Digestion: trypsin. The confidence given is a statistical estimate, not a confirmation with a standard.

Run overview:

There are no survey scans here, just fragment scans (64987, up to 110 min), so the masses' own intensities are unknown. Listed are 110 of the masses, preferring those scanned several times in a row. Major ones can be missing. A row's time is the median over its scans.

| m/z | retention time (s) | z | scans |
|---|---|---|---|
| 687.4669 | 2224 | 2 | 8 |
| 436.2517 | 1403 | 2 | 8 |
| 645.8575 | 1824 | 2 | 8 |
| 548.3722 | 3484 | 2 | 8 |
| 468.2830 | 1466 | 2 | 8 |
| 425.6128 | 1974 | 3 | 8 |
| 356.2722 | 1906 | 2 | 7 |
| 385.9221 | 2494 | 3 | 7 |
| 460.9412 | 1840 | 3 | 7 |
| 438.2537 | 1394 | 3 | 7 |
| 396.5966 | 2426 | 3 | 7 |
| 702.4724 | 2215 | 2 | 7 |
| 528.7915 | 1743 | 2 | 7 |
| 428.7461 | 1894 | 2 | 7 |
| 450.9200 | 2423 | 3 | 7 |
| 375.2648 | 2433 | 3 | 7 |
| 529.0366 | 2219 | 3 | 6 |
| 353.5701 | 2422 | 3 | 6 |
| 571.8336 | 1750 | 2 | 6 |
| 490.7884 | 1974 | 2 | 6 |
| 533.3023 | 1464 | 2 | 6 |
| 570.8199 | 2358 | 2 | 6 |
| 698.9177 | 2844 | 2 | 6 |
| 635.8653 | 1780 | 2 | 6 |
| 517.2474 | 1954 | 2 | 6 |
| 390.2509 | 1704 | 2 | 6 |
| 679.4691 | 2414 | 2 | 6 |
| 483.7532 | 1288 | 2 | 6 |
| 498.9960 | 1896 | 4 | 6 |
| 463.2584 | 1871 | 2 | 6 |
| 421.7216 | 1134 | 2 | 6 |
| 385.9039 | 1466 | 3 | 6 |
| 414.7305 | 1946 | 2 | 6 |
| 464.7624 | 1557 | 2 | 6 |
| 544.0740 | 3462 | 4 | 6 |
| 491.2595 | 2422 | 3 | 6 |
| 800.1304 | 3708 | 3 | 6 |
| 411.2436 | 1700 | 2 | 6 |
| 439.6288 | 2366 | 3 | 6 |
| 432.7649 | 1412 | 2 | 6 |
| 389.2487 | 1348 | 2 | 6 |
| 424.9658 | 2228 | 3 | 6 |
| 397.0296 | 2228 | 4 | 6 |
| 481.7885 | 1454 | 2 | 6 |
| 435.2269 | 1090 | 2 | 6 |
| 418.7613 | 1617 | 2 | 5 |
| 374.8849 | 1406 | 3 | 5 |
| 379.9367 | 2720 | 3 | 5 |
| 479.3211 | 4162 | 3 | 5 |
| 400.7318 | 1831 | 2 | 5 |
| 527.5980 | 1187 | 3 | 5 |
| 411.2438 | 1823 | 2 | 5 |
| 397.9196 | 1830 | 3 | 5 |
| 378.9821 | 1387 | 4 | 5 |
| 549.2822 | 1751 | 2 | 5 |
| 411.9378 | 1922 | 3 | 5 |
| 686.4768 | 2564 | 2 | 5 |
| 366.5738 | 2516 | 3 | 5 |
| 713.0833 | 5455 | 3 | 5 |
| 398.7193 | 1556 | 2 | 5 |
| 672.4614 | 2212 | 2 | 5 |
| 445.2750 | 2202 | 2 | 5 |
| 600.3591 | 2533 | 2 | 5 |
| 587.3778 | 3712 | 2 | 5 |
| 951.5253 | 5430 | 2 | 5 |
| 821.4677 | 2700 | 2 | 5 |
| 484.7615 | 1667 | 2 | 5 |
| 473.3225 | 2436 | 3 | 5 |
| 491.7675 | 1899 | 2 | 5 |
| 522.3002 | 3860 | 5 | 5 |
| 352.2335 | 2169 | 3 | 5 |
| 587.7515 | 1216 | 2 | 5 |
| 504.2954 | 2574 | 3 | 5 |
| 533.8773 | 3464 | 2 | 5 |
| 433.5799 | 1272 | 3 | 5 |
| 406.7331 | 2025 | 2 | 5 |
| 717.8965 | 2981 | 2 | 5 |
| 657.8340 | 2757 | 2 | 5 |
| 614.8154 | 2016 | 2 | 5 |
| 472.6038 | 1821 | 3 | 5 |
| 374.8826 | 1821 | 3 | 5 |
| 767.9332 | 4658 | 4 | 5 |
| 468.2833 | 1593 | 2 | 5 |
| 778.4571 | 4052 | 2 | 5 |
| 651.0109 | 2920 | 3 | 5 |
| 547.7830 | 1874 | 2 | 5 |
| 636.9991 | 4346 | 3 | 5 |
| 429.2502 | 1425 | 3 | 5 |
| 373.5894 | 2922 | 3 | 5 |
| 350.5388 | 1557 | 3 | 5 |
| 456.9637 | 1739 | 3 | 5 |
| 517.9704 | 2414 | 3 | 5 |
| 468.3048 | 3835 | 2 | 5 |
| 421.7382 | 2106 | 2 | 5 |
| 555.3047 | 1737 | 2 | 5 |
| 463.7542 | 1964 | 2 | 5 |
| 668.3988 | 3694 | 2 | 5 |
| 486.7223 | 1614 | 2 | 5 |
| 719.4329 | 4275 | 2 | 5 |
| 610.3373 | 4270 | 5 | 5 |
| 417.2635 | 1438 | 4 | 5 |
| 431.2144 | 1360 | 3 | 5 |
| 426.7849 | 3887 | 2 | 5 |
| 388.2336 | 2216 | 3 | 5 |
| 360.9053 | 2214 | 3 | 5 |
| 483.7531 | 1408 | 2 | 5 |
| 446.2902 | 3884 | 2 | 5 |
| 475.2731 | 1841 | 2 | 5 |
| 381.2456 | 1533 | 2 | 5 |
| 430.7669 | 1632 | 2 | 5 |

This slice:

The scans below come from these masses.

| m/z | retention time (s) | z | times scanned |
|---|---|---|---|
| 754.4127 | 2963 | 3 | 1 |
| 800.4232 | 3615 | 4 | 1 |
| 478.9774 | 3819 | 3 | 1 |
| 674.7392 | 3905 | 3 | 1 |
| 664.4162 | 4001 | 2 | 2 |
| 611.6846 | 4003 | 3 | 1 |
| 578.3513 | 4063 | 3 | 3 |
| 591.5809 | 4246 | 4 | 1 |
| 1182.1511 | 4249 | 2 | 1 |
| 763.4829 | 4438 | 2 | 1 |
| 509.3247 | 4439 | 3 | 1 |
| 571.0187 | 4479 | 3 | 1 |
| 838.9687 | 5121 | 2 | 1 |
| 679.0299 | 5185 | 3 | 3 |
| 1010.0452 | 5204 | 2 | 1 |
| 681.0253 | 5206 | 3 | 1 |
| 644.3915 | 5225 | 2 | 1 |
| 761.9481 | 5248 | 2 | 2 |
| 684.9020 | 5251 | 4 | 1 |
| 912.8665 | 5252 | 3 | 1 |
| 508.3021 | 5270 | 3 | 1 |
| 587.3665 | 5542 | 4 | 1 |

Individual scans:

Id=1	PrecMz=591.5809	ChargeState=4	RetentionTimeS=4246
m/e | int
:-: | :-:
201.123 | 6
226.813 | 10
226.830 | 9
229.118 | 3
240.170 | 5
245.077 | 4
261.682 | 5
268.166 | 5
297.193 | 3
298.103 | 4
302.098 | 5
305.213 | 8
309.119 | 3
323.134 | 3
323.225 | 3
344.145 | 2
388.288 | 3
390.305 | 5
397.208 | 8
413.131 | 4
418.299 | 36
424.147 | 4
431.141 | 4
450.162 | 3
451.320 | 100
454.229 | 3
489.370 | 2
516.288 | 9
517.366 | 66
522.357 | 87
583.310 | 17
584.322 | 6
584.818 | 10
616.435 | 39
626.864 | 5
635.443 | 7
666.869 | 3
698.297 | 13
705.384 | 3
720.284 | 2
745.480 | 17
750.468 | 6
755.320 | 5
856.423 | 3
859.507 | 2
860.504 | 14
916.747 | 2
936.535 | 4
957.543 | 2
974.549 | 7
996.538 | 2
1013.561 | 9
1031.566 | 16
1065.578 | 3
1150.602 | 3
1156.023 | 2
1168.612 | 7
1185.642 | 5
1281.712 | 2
Annotated peaks:
451.320 y1 +K(+304.21)
522.357 y2 +A
261.682 y2^2
635.443 y3 +L
750.468 y4 +D
936.535 y6 +GE
1065.578 y7 +E
666.869 y10^2 +PGI
418.299 b1 +(+304.21)-I
517.366 b2 +V
616.435 b3 +V
745.480 b4 +E
860.504 b5 +D
974.549 b6 +N
1031.566 b7 +G
1185.642 b9 +PG
1013.561 b7-H2O
1168.612 b9-NH3
1281.712 b10-NH3
390.305 a1
489.370 a2
201.123 VE-CO internal
229.118 VE internal
245.077 ED internal
268.166 PGI internal
302.098 GED internal
344.145 VED internal
397.208 PGIE internal
431.141 EGED internal
454.229 PGIEG internal
305.213 tag ion
Interpretation: (+304.21)-IVVEDNGPGIEGEDLAK(+304.21)
Confidence: high, 99%

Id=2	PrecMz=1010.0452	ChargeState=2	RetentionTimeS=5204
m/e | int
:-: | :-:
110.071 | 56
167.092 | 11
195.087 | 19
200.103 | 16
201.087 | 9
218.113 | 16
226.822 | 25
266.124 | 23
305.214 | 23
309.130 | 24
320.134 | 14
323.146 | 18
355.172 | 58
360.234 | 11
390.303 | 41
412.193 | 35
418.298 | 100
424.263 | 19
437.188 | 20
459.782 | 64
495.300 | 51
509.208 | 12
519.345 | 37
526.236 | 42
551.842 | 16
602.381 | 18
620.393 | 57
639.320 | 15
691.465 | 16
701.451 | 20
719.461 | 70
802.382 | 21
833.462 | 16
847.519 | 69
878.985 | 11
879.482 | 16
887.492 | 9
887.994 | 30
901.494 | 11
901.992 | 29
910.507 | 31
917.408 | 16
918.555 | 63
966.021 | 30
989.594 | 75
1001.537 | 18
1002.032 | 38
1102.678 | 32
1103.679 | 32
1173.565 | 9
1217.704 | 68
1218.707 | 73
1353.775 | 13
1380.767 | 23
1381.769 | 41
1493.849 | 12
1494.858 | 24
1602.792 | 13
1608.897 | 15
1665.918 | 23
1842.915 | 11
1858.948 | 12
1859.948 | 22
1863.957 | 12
Annotated peaks:
218.113 y2 +QA
355.172 y3 +H
412.193 y4 +G
526.236 y5 +N
639.320 y6 +I
802.382 y7 +Y
917.408 y8 +D
418.298 b1 +(+304.21)-I
519.345 b2 +T
620.393 b3 +T
719.461 b4 +V
847.519 b5 +Q
918.555 b6 +A
989.594 b7 +A
1102.678 b8 +I
1217.704 b9 +D
1380.767 b10 +Y
1493.849 b11 +I
901.494 b14^2 +NGH
200.103 y2-H2O
201.087 y2-NH3
509.208 y5-NH3
602.381 b3-H2O
701.451 b4-H2O
390.303 a1
691.465 a4
1001.537 p-NH3^2
167.092 GH-CO internal
195.087 GH internal
266.124 HQ internal
309.130 NGH internal
323.146 GHQ internal
437.188 NGHQ internal
110.071 H immonium
305.214 tag ion
1002.032 p-NH3^2 M+1
1103.679 b8 M+1
1218.707 b9 M+1
Interpretation: (+304.21)-ITTVQAAIDYINGHQA
Confidence: high, 99%

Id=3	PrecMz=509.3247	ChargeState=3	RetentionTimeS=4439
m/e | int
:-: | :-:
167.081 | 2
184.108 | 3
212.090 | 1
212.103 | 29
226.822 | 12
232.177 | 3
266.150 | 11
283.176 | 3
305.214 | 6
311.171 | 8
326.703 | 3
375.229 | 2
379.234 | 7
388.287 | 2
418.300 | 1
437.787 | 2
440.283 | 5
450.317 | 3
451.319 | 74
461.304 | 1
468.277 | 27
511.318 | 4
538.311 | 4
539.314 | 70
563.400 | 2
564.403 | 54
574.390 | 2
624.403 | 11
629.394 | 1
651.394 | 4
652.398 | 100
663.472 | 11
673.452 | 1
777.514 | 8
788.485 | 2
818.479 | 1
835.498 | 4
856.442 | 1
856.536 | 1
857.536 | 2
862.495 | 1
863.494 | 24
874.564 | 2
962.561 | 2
Annotated peaks:
451.319 y1 +K(+304.21)
564.403 y2 +I
663.472 y3 +V
777.514 y4 +N
874.564 y5 +P
437.787 y5^2
468.277 b1 +(+304.21)-Y
539.314 b2 +A
652.398 b3 +L
863.494 b5 +PN
962.561 b6 +V
857.536 y5-NH3
440.283 a1
511.318 a2
624.403 a3
835.498 a5
184.108 PN-CO internal
212.103 PN internal
311.171 PNV internal
305.214 tag ion
Interpretation: (+304.21)-YALPNVIK(+304.21)
Confidence: high, 99%

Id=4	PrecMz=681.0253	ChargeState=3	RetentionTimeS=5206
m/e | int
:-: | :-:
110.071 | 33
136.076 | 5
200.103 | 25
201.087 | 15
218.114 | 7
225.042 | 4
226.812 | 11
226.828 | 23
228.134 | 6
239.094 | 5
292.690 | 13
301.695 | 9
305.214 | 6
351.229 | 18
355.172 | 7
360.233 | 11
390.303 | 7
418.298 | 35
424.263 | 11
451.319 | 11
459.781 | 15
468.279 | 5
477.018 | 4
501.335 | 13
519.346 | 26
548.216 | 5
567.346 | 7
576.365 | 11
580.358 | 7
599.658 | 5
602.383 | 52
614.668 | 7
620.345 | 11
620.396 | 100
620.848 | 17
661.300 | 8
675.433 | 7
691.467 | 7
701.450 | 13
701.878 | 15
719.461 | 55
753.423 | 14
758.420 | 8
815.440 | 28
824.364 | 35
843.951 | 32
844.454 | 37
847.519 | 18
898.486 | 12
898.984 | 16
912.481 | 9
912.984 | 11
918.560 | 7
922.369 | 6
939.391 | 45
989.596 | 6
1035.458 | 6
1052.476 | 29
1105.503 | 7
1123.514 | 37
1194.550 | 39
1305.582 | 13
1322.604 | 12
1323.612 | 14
Annotated peaks: no assignments
Interpretation: none found

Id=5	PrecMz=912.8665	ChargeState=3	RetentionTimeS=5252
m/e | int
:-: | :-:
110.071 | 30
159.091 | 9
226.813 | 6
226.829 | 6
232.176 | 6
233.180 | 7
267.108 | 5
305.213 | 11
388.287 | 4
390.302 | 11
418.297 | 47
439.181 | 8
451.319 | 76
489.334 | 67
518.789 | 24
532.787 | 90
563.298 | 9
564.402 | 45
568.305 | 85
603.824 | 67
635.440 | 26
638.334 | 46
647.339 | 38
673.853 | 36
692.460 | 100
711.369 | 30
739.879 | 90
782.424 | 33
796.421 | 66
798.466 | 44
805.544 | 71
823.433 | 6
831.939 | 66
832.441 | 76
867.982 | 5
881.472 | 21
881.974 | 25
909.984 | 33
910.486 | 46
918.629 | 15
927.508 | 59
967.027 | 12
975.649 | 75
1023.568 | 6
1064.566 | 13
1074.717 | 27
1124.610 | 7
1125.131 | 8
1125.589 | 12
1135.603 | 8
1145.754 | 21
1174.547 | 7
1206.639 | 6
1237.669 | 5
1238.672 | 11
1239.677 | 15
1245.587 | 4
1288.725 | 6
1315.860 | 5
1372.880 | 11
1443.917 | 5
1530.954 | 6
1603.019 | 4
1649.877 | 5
Annotated peaks:
451.319 y1 +K(+304.21)
564.402 y2 +L
635.440 y3 +A
692.460 y4 +G
805.544 y5 +L
918.629 y6 +I
975.649 y7 +G
1074.717 y8 +V
1145.754 y9 +A
1315.860 y11 +GL
1372.880 y12 +G
1443.917 y13 +A
1530.954 y14 +S
418.297 b1 +(+304.21)-I
489.334 b2 +A
798.466 b5 +PPD
927.508 b6 +E
1064.566 b7 +H
532.787 b7^2
1135.603 b8 +A
568.305 b8^2
1206.639 b9 +A
603.824 b9^2
647.339 b10^2 +S
711.369 b12^2 +AG
739.879 b13^2 +G
796.421 b14^2 +L
831.939 b15^2 +A
881.472 b16^2 +V
909.984 b17^2 +G
638.334 b10-H2O^2
673.853 b11-H2O^2
390.302 a1
267.108 EH internal
439.181 PPDE internal
110.071 H immonium
305.213 tag ion
832.441 b15^2 M+1
881.974 b16^2 M+1
910.486 b17^2 M+1
Interpretation: (+304.21)-IAPPDEHAASAGGLAVGILGALK(+304.21)
Confidence: high, 99%

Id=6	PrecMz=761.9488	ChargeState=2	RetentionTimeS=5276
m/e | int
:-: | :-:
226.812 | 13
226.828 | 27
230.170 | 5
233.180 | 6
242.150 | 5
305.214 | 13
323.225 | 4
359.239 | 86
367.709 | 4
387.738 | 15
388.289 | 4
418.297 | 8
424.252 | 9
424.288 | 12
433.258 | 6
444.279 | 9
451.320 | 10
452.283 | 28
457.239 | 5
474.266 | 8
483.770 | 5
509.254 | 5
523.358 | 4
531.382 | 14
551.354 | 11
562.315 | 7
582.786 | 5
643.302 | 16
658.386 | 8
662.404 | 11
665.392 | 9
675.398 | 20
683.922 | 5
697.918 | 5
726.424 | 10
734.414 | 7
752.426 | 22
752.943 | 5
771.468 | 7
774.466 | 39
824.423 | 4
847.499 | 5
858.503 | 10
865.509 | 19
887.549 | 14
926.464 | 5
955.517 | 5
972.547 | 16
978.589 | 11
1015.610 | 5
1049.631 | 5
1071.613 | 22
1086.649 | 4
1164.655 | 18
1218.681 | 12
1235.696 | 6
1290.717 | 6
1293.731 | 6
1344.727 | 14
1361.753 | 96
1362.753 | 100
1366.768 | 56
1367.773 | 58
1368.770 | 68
Annotated peaks:
359.239 y3 +AIR
474.266 y4 +D
658.386 y6 +LA
771.468 y7 +I
858.503 y8 +S
972.547 y9 +N
1071.613 y10 +V
452.283 b1 +(+304.21)-F
551.354 b2 +V
665.392 b3 +N
752.426 b4 +S
865.509 b5 +I
978.589 b6 +L
1049.631 b7 +A
1164.655 b8 +D
1235.696 b9 +A
457.239 y4-NH3
955.517 y9-NH3
734.414 b4-H2O
847.499 b5-H2O
424.288 a1
523.358 a2
752.943 p-H2O^2
305.214 tag ion
Interpretation: (+304.21)-FVNSILADAIR
Confidence: high, 99%

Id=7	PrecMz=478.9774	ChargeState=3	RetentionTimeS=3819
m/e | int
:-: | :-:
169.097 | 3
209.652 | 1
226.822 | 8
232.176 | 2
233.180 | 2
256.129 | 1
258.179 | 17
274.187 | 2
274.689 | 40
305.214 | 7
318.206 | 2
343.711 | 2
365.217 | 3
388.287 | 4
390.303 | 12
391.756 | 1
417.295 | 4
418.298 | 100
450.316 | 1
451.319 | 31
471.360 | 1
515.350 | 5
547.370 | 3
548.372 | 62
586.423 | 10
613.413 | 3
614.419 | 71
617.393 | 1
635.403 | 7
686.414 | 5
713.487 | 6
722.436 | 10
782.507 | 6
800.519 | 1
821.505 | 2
Annotated peaks:
451.319 y1 +K(+304.21)
548.372 y2 +P
274.689 y2^2
635.403 y3 +S
318.206 y3^2
722.436 y4 +S
821.505 y5 +V
418.298 b1 +(+304.21)-I
515.350 b2 +P
614.419 b3 +V
713.487 b4 +V
800.519 b5 +S
617.393 y3-H2O
782.507 b5-H2O
390.303 a1
586.423 a3
305.214 tag ion
Interpretation: (+304.21)-IPVVSSPK(+304.21)
Confidence: high, 99%

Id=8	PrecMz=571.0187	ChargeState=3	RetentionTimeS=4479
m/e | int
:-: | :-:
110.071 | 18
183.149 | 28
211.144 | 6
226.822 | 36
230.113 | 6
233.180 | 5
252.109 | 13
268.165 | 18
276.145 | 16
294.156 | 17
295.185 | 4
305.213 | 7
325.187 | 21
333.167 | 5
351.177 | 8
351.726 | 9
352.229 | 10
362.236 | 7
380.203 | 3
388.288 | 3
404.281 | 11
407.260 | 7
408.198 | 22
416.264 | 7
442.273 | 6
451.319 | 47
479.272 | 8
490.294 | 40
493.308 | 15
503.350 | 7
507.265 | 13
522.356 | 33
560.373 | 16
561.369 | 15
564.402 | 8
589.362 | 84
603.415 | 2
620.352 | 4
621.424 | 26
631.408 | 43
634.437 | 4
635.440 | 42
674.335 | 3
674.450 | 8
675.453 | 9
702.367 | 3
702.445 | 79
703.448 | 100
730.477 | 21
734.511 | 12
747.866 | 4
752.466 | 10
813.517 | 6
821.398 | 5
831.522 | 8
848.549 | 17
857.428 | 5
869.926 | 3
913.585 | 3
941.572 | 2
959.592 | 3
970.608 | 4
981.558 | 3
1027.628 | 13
Annotated peaks:
451.319 y1 +K(+304.21)
564.402 y2 +L
621.424 y3 +G
752.466 y4 +M
404.281 b1 +(+304.21)-V
503.350 b2 +V
560.373 b3 +G
631.408 b4 +A
730.477 b5 +V
831.522 b6 +T
603.415 y3-H2O
813.517 b6-H2O
941.572 b7-H2O
305.213 tag ion
Interpretation: (+304.21)-VVGAVTQMGLK(+304.21)
Confidence: high, 99%

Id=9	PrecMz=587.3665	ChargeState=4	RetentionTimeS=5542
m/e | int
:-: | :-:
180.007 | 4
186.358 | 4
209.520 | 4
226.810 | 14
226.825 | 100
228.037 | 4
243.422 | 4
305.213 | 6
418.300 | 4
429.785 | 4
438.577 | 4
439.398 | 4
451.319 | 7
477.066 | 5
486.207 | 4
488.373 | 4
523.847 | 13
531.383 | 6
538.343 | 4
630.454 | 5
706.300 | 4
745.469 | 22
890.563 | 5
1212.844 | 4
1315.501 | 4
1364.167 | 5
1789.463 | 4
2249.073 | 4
Annotated peaks:
451.319 y1 +K(+304.21)
523.847 y3^2 +YK(+304.21)
418.300 b1 +(+304.21)-L
531.383 b2 +I
630.454 b3 +V
745.469 b4 +D
305.213 tag ion
Interpretation: (+304.21)-LIVDLAEELYK(+304.21)K(+304.21)
Confidence: high, 99%

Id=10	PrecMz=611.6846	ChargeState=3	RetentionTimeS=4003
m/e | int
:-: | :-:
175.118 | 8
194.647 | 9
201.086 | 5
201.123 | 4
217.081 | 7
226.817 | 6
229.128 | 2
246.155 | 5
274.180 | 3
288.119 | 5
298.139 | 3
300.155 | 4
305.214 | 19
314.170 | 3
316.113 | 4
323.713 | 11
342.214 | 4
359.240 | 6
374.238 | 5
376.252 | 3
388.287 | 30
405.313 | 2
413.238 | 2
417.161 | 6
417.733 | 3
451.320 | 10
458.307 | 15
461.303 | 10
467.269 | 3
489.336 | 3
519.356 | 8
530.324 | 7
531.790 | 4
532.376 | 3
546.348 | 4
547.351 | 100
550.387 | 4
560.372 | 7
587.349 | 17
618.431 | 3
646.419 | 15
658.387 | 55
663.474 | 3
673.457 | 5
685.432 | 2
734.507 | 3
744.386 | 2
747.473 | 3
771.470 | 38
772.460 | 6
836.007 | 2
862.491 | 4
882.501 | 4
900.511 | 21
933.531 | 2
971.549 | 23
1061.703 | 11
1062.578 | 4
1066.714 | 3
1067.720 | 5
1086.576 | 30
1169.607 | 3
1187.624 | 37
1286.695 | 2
Annotated peaks:
175.118 y1 +R
246.155 y2 +A
359.240 y3 +L
458.307 y4 +V
587.349 y5 +E
658.387 y6 +A
771.470 y7 +I
900.511 y8 +E
971.549 y9 +A
1086.576 y10 +D
1187.624 y11 +T
1286.695 y12 +V
547.351 b2 +NK(+304.21)
274.180 b2^2
646.419 b3 +V
323.713 b3^2
747.473 b4 +T
374.238 b4^2
862.491 b5 +D
933.531 b6 +A
467.269 b6^2
1062.578 b7 +E
531.790 b7^2
229.128 y2-NH3
342.214 y3-NH3
882.501 y8-H2O
1169.607 y11-H2O
530.324 b2-NH3
519.356 a2
201.086 AE internal
201.123 VT internal
217.081 TD internal
288.119 TDA internal
300.155 AEV internal
314.170 AEI internal
316.113 DAE internal
413.238 IAEV internal
417.161 TDAE internal
532.376 K(+304.21)V internal
305.214 tag ion
Interpretation: NK(+304.21)VTDAEIAEVLAR
Confidence: high, 99%

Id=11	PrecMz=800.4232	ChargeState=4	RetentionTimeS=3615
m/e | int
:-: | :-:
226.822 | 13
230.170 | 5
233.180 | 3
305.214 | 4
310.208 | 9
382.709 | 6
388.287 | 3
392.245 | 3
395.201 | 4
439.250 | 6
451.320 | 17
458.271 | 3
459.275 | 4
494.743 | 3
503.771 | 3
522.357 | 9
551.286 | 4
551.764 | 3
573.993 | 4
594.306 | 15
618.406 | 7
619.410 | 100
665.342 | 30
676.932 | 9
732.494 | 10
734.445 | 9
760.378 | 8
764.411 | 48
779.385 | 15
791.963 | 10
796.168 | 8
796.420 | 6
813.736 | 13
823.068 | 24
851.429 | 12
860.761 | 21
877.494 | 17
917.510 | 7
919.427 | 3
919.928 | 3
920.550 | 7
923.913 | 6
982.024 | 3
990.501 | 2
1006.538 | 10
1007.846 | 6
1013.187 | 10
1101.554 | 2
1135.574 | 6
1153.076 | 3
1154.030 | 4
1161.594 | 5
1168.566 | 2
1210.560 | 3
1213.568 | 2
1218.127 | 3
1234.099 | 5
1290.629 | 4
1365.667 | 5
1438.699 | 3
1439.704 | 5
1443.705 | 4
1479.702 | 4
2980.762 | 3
Annotated peaks:
451.320 y1 +K(+304.21)
522.357 y2 +A
619.410 y3 +P
310.208 y3^2
732.494 y4 +I
920.550 y6 +GM
676.932 y7^2 +K(+304.21)
734.445 y8^2 +D
791.963 y9^2 +D
573.993 y10^3 +H
917.510 y11^2 +N
982.024 y12^2 +E
1161.594 y15^2 +EET
1218.127 y16^2 +I
392.245 b1 +(+304.21)-S
594.306 b3 +SD
665.342 b4 +A
764.411 b5 +V
877.494 b6 +I
1006.538 b7 +E
1135.574 b8 +E
1365.667 b10 +TE
1479.702 b11 +N
923.913 b14^2 +HDD
760.378 b15^3 +K(+304.21)
1168.566 b16^2 +G
779.385 b16^3
1234.099 b17^2 +M
823.068 b17^3
1290.629 b18^2 +I
860.761 b18^3
1153.076 y15-NH3^2
796.168 p-NH3^4
305.214 tag ion
796.420 p-NH3^4 M+1
Interpretation: (+304.21)-SSDAVIEETENHDDK(+304.21)GMIPAK(+304.21)
Confidence: high, 99%

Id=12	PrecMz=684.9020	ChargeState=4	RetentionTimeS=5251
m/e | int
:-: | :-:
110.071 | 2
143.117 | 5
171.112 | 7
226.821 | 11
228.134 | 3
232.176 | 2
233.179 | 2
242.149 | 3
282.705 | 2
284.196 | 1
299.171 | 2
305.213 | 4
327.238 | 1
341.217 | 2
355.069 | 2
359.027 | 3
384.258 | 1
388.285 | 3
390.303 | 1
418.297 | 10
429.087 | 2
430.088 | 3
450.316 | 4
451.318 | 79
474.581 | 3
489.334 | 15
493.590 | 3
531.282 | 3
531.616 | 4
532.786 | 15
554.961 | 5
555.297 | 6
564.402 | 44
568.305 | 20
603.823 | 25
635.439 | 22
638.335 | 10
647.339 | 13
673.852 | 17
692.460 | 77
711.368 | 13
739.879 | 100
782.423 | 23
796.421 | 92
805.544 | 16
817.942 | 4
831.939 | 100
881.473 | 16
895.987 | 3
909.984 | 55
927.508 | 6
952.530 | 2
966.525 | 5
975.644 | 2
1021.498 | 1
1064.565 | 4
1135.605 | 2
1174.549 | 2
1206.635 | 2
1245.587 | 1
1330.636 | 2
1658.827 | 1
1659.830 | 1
The same neutral mass as scan 5, at another charge and at about the same time. The peaks in common include that scan's b16^2, b17^2, y1, y2, y3, y4, y5 and y7.
Annotated peaks:
451.318 y1 +K(+304.21)
564.402 y2 +L
282.705 y2^2
635.439 y3 +A
692.460 y4 +G
805.544 y5 +L
975.644 y7 +GI
418.297 b1 +(+304.21)-I
489.334 b2 +A
927.508 b6
1064.565 b7 +H
532.786 b7^2
1135.605 b8 +A
568.305 b8^2
1206.635 b9 +A
603.823 b9^2
647.339 b10^2 +S
711.368 b12^2 +AG
739.879 b13^2 +G
796.421 b14^2 +L
831.939 b15^2 +A
881.473 b16^2 +V
909.984 b17^2 +G
966.525 b18^2 +I
638.335 b10-H2O^2
673.852 b11-H2O^2
390.303 a1
143.117 GL-CO internal
171.112 GL internal
228.134 GGL internal
242.149 GLA internal
284.196 LAV internal
299.171 AGGL internal
341.217 GLAV internal
110.071 H immonium
305.213 tag ion
Interpretation: (+304.21)-IAPPDEHAASAGGLAVGILGALK(+304.21)
Confidence: high, 99%

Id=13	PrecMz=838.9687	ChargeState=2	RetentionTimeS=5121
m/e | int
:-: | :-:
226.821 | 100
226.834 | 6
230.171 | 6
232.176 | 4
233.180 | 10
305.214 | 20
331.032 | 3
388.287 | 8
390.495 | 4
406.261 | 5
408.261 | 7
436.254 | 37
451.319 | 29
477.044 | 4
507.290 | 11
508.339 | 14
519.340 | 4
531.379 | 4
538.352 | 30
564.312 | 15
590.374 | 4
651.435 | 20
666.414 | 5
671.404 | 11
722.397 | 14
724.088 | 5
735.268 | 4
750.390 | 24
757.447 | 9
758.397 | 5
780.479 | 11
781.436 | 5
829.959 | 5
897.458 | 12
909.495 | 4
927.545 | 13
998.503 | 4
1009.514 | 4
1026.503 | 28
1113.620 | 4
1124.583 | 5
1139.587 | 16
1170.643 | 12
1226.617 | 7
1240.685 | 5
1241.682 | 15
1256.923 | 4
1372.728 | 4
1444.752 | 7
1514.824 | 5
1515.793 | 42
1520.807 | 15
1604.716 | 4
Annotated peaks:
451.319 y1 +K(+304.21)
538.352 y2 +S
651.435 y3 +L
780.479 y4 +E
927.545 y5 +F
1113.620 y6 +W
1170.643 y7 +G
1241.682 y8 +A
436.254 b1 +(+304.21)-M
507.290 b2 +A
564.312 b3 +G
750.390 b4 +W
897.458 b5 +F
1026.503 b6 +E
1139.587 b7 +L
1226.617 b8 +S
408.261 a1
722.397 a4
998.503 a6
829.959 p-H2O^2
305.214 tag ion
Interpretation: (+304.21)-MAGWFELSK(+304.21)
Confidence: high, 99%

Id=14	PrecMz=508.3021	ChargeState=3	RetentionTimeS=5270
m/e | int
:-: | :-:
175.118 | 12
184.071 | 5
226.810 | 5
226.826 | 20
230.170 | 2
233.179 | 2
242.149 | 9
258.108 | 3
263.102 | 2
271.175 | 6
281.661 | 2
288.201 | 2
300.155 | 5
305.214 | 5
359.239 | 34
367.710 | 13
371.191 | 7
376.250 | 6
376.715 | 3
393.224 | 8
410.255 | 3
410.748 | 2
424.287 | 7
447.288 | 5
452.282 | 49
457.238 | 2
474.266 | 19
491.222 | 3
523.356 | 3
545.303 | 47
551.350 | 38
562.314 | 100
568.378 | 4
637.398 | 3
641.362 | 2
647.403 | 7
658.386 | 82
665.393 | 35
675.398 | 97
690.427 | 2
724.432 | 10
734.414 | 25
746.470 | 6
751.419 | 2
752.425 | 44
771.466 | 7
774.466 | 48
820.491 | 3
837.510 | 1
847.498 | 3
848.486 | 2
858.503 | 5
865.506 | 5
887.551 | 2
Same neutral mass as scan 6, at another charge and at about the same time. The peaks in common include scan 6's b3, b4, b5, y3, y4, y6, y7 and y8.
Annotated peaks:
175.118 y1 +R
288.201 y2 +I
359.239 y3 +A
474.266 y4 +D
545.303 y5 +A
658.386 y6 +L
771.466 y7 +I
858.503 y8 +S
452.282 b1 +(+304.21)-F
551.350 b2 +V
665.393 b3 +N
752.425 b4 +S
865.506 b5 +I
271.175 y2-NH3
457.238 y4-NH3
641.362 y6-NH3
734.414 b4-H2O
847.498 b5-H2O
848.486 b5-NH3
424.287 a1
523.356 a2
637.398 a3
724.432 a4
837.510 a5
258.108 ADA internal
300.155 LAD internal
371.191 LADA internal
305.214 tag ion
Interpretation: (+304.21)-FVNSILADAIR
Confidence: high, 99%

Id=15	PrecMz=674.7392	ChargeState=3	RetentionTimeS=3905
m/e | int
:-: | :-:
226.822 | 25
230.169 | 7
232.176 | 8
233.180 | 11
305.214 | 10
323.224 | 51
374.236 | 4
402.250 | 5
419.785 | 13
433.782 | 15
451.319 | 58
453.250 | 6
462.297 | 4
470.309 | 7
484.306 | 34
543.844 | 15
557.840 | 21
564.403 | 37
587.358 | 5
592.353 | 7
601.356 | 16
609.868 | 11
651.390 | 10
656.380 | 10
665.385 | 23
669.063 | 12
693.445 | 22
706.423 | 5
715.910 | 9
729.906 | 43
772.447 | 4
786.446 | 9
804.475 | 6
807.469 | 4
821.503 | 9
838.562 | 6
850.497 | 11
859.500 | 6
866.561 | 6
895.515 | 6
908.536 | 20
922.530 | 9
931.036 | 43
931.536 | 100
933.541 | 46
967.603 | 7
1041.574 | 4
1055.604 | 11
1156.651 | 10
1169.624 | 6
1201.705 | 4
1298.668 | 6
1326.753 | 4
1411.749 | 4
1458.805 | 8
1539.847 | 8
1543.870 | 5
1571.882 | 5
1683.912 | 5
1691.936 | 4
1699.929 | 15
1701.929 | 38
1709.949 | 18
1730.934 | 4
Annotated peaks:
451.319 y1 +K(+304.21)
564.403 y2 +L
693.445 y3 +E
821.503 y5 +AG
1201.705 b5
601.356 b5^2
665.385 b7^2 +AG
1458.805 b8 +E
729.906 b8^2
1571.882 b9 +L
786.446 b9^2
804.475 y5-NH3
402.250 y5-H2O^2
592.353 b5-H2O^2
656.380 b7-H2O^2
669.063 p-NH3^3
305.214 tag ion
Interpretation: (+304.21)-DTFK(+304.21)TAGELK(+304.21)
Confidence: low, 50%

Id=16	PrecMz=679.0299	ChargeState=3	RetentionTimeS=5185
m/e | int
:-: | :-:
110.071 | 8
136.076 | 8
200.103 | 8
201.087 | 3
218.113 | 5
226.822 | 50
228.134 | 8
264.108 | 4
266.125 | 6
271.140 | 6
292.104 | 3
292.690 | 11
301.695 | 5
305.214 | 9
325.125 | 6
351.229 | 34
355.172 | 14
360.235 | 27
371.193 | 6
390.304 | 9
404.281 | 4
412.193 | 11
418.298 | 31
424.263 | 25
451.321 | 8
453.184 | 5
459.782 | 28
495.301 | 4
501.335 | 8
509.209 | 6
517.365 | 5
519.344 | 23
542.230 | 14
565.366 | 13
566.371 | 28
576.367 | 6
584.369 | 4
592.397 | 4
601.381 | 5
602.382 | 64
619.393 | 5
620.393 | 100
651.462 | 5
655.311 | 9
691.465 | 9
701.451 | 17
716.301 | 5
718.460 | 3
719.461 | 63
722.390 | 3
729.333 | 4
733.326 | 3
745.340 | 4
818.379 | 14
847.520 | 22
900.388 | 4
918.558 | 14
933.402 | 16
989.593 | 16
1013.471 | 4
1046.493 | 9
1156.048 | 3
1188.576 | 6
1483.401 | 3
Annotated peaks: no assignments
Interpretation: no peptide assigned

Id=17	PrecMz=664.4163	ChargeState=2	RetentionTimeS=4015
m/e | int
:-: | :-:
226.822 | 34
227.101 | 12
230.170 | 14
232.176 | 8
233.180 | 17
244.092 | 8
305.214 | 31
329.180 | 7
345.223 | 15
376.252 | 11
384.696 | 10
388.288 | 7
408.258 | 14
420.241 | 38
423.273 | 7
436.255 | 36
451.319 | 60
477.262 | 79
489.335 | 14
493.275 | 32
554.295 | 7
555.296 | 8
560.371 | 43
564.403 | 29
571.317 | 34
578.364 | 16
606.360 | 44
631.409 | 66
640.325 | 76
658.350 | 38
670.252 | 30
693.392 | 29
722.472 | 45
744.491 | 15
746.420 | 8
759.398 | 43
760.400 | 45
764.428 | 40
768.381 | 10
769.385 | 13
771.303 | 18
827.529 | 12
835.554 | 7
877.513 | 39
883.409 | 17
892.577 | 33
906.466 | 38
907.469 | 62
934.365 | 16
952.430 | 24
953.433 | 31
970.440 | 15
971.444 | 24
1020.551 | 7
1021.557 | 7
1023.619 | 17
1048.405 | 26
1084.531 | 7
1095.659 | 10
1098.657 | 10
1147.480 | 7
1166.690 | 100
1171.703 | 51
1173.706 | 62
Annotated peaks:
451.319 y1 +K(+304.21)
564.403 y2 +L
722.472 y4 +SA
835.554 y5 +I
892.577 y6 +G
436.255 b1 +(+304.21)-M
493.275 b2 +G
606.360 b3 +I
693.392 b4 +S
764.428 b5 +A
877.513 b6 +L
746.420 b5-H2O
408.258 a1
578.364 a3
329.180 GISA internal
305.214 tag ion
Interpretation: (+304.21)-MGISALK(+304.21)
Confidence: high, 99%

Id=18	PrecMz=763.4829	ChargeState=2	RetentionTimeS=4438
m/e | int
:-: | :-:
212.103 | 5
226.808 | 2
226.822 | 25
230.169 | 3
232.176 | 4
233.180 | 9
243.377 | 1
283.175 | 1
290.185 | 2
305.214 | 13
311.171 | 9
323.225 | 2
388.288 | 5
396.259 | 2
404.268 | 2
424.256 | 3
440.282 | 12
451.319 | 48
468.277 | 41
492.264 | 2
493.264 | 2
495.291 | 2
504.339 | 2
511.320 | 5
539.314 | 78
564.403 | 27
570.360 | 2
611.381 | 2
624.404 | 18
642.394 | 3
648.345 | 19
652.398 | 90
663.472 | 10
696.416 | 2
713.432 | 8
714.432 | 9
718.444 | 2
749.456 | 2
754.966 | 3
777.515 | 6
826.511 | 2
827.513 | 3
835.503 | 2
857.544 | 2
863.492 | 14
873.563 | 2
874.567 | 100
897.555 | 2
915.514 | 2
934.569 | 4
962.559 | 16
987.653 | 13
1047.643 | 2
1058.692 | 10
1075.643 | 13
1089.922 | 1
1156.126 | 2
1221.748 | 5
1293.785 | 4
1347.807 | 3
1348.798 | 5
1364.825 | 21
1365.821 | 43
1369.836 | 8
Same neutral mass as scan 3, at another charge and at about the same time. Recurring here: that scan's b3, b5, b6, y1, y2, y3, y4 and y5.
Annotated peaks:
451.319 y1 +K(+304.21)
564.403 y2 +I
663.472 y3 +V
777.515 y4 +N
874.567 y5 +P
987.653 y6 +L
1058.692 y7 +A
468.277 b1 +(+304.21)-Y
539.314 b2 +A
652.398 b3 +L
749.456 b4 +P
863.492 b5 +N
962.559 b6 +V
1075.643 b7 +I
857.544 y5-NH3
440.282 a1
511.320 a2
624.404 a3
835.503 a5
934.569 a6
754.966 p-NH3^2
212.103 PN internal
311.171 PNV internal
424.256 LPNV internal
305.214 tag ion
Interpretation: (+304.21)-YALPNVIK(+304.21)
Confidence: high, 99%

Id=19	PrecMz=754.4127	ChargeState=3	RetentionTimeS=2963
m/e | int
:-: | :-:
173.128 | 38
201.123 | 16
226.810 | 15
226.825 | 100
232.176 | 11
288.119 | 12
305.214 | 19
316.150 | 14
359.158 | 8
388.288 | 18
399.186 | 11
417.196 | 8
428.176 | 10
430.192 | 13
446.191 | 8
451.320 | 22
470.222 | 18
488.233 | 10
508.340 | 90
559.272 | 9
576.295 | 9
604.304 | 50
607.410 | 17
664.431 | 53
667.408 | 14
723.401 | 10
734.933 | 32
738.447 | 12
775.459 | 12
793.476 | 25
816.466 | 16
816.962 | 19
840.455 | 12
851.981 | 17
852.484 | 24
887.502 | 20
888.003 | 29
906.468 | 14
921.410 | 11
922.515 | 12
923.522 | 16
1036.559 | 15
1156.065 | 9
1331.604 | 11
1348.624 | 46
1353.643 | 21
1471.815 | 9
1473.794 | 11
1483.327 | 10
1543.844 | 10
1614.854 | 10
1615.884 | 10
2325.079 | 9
Annotated peaks:
451.320 y1 +K(+304.21)
508.340 y2 +G
607.410 y3 +V
664.431 y4 +G
793.476 y5 +E
922.515 y6 +E
1036.559 y7 +N
734.933 y8^2 +K(+304.21)
816.466 y9^2 +Y
851.981 y10^2 +A
887.502 y11^2 +A
201.123 b2 +SI
316.150 b3 +D
417.196 b4 +T
488.233 b5 +A
559.272 b6 +A
775.459 y5-H2O
399.186 b4-H2O
470.222 b5-H2O
173.128 a2
288.119 DTA internal
359.158 DTAA internal
667.408 AYK(+304.21) internal
738.447 AAYK(+304.21) internal
305.214 tag ion
816.962 y9^2 M+1
852.484 y10^2 M+1
888.003 y11^2 M+1
Interpretation: SIDTAAAYK(+304.21)NEEGVGK(+304.21)
Confidence: high, 99%

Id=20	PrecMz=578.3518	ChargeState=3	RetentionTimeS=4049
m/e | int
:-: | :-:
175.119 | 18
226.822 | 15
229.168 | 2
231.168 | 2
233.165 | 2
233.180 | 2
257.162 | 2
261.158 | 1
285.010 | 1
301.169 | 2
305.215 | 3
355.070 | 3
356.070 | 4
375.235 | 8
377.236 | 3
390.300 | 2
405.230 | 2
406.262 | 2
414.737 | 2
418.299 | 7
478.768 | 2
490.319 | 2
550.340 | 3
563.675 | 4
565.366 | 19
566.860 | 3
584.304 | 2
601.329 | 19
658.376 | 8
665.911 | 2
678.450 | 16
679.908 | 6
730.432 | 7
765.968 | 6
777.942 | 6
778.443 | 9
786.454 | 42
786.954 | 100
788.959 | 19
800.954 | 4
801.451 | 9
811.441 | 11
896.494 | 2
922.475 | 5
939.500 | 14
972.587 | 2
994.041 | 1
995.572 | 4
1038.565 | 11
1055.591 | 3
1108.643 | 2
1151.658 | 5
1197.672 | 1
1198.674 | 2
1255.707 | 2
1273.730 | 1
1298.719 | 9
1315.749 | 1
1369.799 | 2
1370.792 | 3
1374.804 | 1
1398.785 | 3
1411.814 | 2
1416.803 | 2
Annotated peaks:
175.119 y1 +R
375.235 y3 +TV
601.329 y5 +PE
301.169 y5^2
414.737 y7^2 +AR
478.768 y8^2 +Q
1055.591 y9 +V
1315.749 y11 +FI
658.376 y11^2
418.299 b1 +(+304.21)-L
565.366 b2 +F
678.450 b3 +I
566.860 b7^2
679.908 b9^2 +PE
730.432 b10^2 +T
257.162 y2-NH3
584.304 y5-NH3
811.441 y7-NH3
939.500 y8-NH3
1038.565 y9-NH3
1151.658 y10-NH3
1298.719 y11-NH3
390.300 a1
305.215 tag ion
Interpretation: (+304.21)-LFIVQARPETVR
Confidence: high, 99%

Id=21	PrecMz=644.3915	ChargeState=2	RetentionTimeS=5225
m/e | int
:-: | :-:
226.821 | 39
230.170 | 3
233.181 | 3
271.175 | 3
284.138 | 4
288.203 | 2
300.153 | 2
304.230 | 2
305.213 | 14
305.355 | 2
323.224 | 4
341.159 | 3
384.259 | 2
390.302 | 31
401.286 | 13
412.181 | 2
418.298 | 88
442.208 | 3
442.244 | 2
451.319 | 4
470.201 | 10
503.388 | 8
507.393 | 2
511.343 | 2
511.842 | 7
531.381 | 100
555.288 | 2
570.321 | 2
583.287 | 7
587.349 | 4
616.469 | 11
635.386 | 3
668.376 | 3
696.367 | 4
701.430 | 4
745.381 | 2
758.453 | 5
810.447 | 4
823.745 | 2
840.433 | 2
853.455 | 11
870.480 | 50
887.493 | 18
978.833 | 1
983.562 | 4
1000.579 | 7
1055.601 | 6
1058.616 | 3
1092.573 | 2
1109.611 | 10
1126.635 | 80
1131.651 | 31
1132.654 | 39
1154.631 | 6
Annotated peaks:
288.203 y2 +LR
401.286 y3 +L
587.349 y5 +GE
870.480 y7 +PW
418.298 b1 +(+304.21)-L
701.430 b3 +PW
758.453 b4 +G
887.493 b5 +E
1000.579 b6 +L
271.175 y2-NH3
384.259 y3-NH3
570.321 y5-NH3
853.455 y7-NH3
390.302 a1
635.386 p-H2O^2
300.153 GEL internal
341.159 PWG internal
470.201 PWGE internal
583.287 PWGEL internal
696.367 PWGELL internal
305.213 tag ion
Interpretation: (+304.21)-LPWGELLR
Confidence: high, 98%

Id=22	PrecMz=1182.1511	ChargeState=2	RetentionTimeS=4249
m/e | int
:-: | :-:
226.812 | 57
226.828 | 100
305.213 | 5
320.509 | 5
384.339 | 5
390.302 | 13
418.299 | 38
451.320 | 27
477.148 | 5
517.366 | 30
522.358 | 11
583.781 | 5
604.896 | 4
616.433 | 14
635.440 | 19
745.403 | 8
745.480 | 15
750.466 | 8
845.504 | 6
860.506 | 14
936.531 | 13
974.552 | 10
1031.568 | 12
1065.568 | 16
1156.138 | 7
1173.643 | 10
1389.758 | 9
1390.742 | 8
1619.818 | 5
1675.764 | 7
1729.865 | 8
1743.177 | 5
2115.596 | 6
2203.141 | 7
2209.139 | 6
Same neutral mass as scan 1, at another charge and at about the same time. Recurring here: scan 1's b6, b7, y1, y2, y3, y4, y6 and y7.
Annotated peaks:
451.320 y1 +K(+304.21)
522.358 y2 +A
635.440 y3 +L
750.466 y4 +D
936.531 y6 +GE
1065.568 y7 +E
1389.758 y11
418.299 b1 +(+304.21)-I
517.366 b2 +V
616.433 b3 +V
745.480 b4 +E
860.506 b5 +D
974.552 b6 +N
1031.568 b7 +G
1729.865 y14-H2O
390.302 a1
1173.643 p-NH3^2
305.213 tag ion
Interpretation: (+304.21)-IVVEDNGPGIEGEDLAK(+304.21)
Confidence: high, 99%

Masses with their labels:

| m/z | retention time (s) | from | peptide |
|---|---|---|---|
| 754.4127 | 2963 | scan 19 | SIDTAAAYK(+304.21)NEEGVGK(+304.21) |
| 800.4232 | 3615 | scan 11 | (+304.21)-SSDAVIEETENHDDK(+304.21)GMIPAK(+304.21) |
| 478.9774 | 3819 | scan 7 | (+304.21)-IPVVSSPK(+304.21) |
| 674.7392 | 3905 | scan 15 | (+304.21)-DTFK(+304.21)TAGELK(+304.21) (only a guess) |
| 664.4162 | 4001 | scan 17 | (+304.21)-MGISALK(+304.21) |
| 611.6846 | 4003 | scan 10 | NK(+304.21)VTDAEIAEVLAR |
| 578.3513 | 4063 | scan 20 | (+304.21)-LFIVQARPETVR |
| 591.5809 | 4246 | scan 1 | (+304.21)-IVVEDNGPGIEGEDLAK(+304.21) |
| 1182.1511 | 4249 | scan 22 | (+304.21)-IVVEDNGPGIEGEDLAK(+304.21) |
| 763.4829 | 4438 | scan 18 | (+304.21)-YALPNVIK(+304.21) |
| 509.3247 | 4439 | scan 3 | (+304.21)-YALPNVIK(+304.21) |
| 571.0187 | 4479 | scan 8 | (+304.21)-VVGAVTQMGLK(+304.21) |
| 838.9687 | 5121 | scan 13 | (+304.21)-MAGWFELSK(+304.21) |
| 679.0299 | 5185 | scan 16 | unassigned |
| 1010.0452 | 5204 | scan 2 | (+304.21)-ITTVQAAIDYINGHQA |
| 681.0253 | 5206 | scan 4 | unassigned |
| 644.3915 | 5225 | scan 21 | (+304.21)-LPWGELLR |
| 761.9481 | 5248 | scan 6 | (+304.21)-FVNSILADAIR |
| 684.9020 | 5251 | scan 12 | (+304.21)-IAPPDEHAASAGGLAVGILGALK(+304.21) |
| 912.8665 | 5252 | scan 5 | (+304.21)-IAPPDEHAASAGGLAVGILGALK(+304.21) |
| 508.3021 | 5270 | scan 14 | (+304.21)-FVNSILADAIR |
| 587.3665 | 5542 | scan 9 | (+304.21)-LIVDLAEELYK(+304.21)K(+304.21) |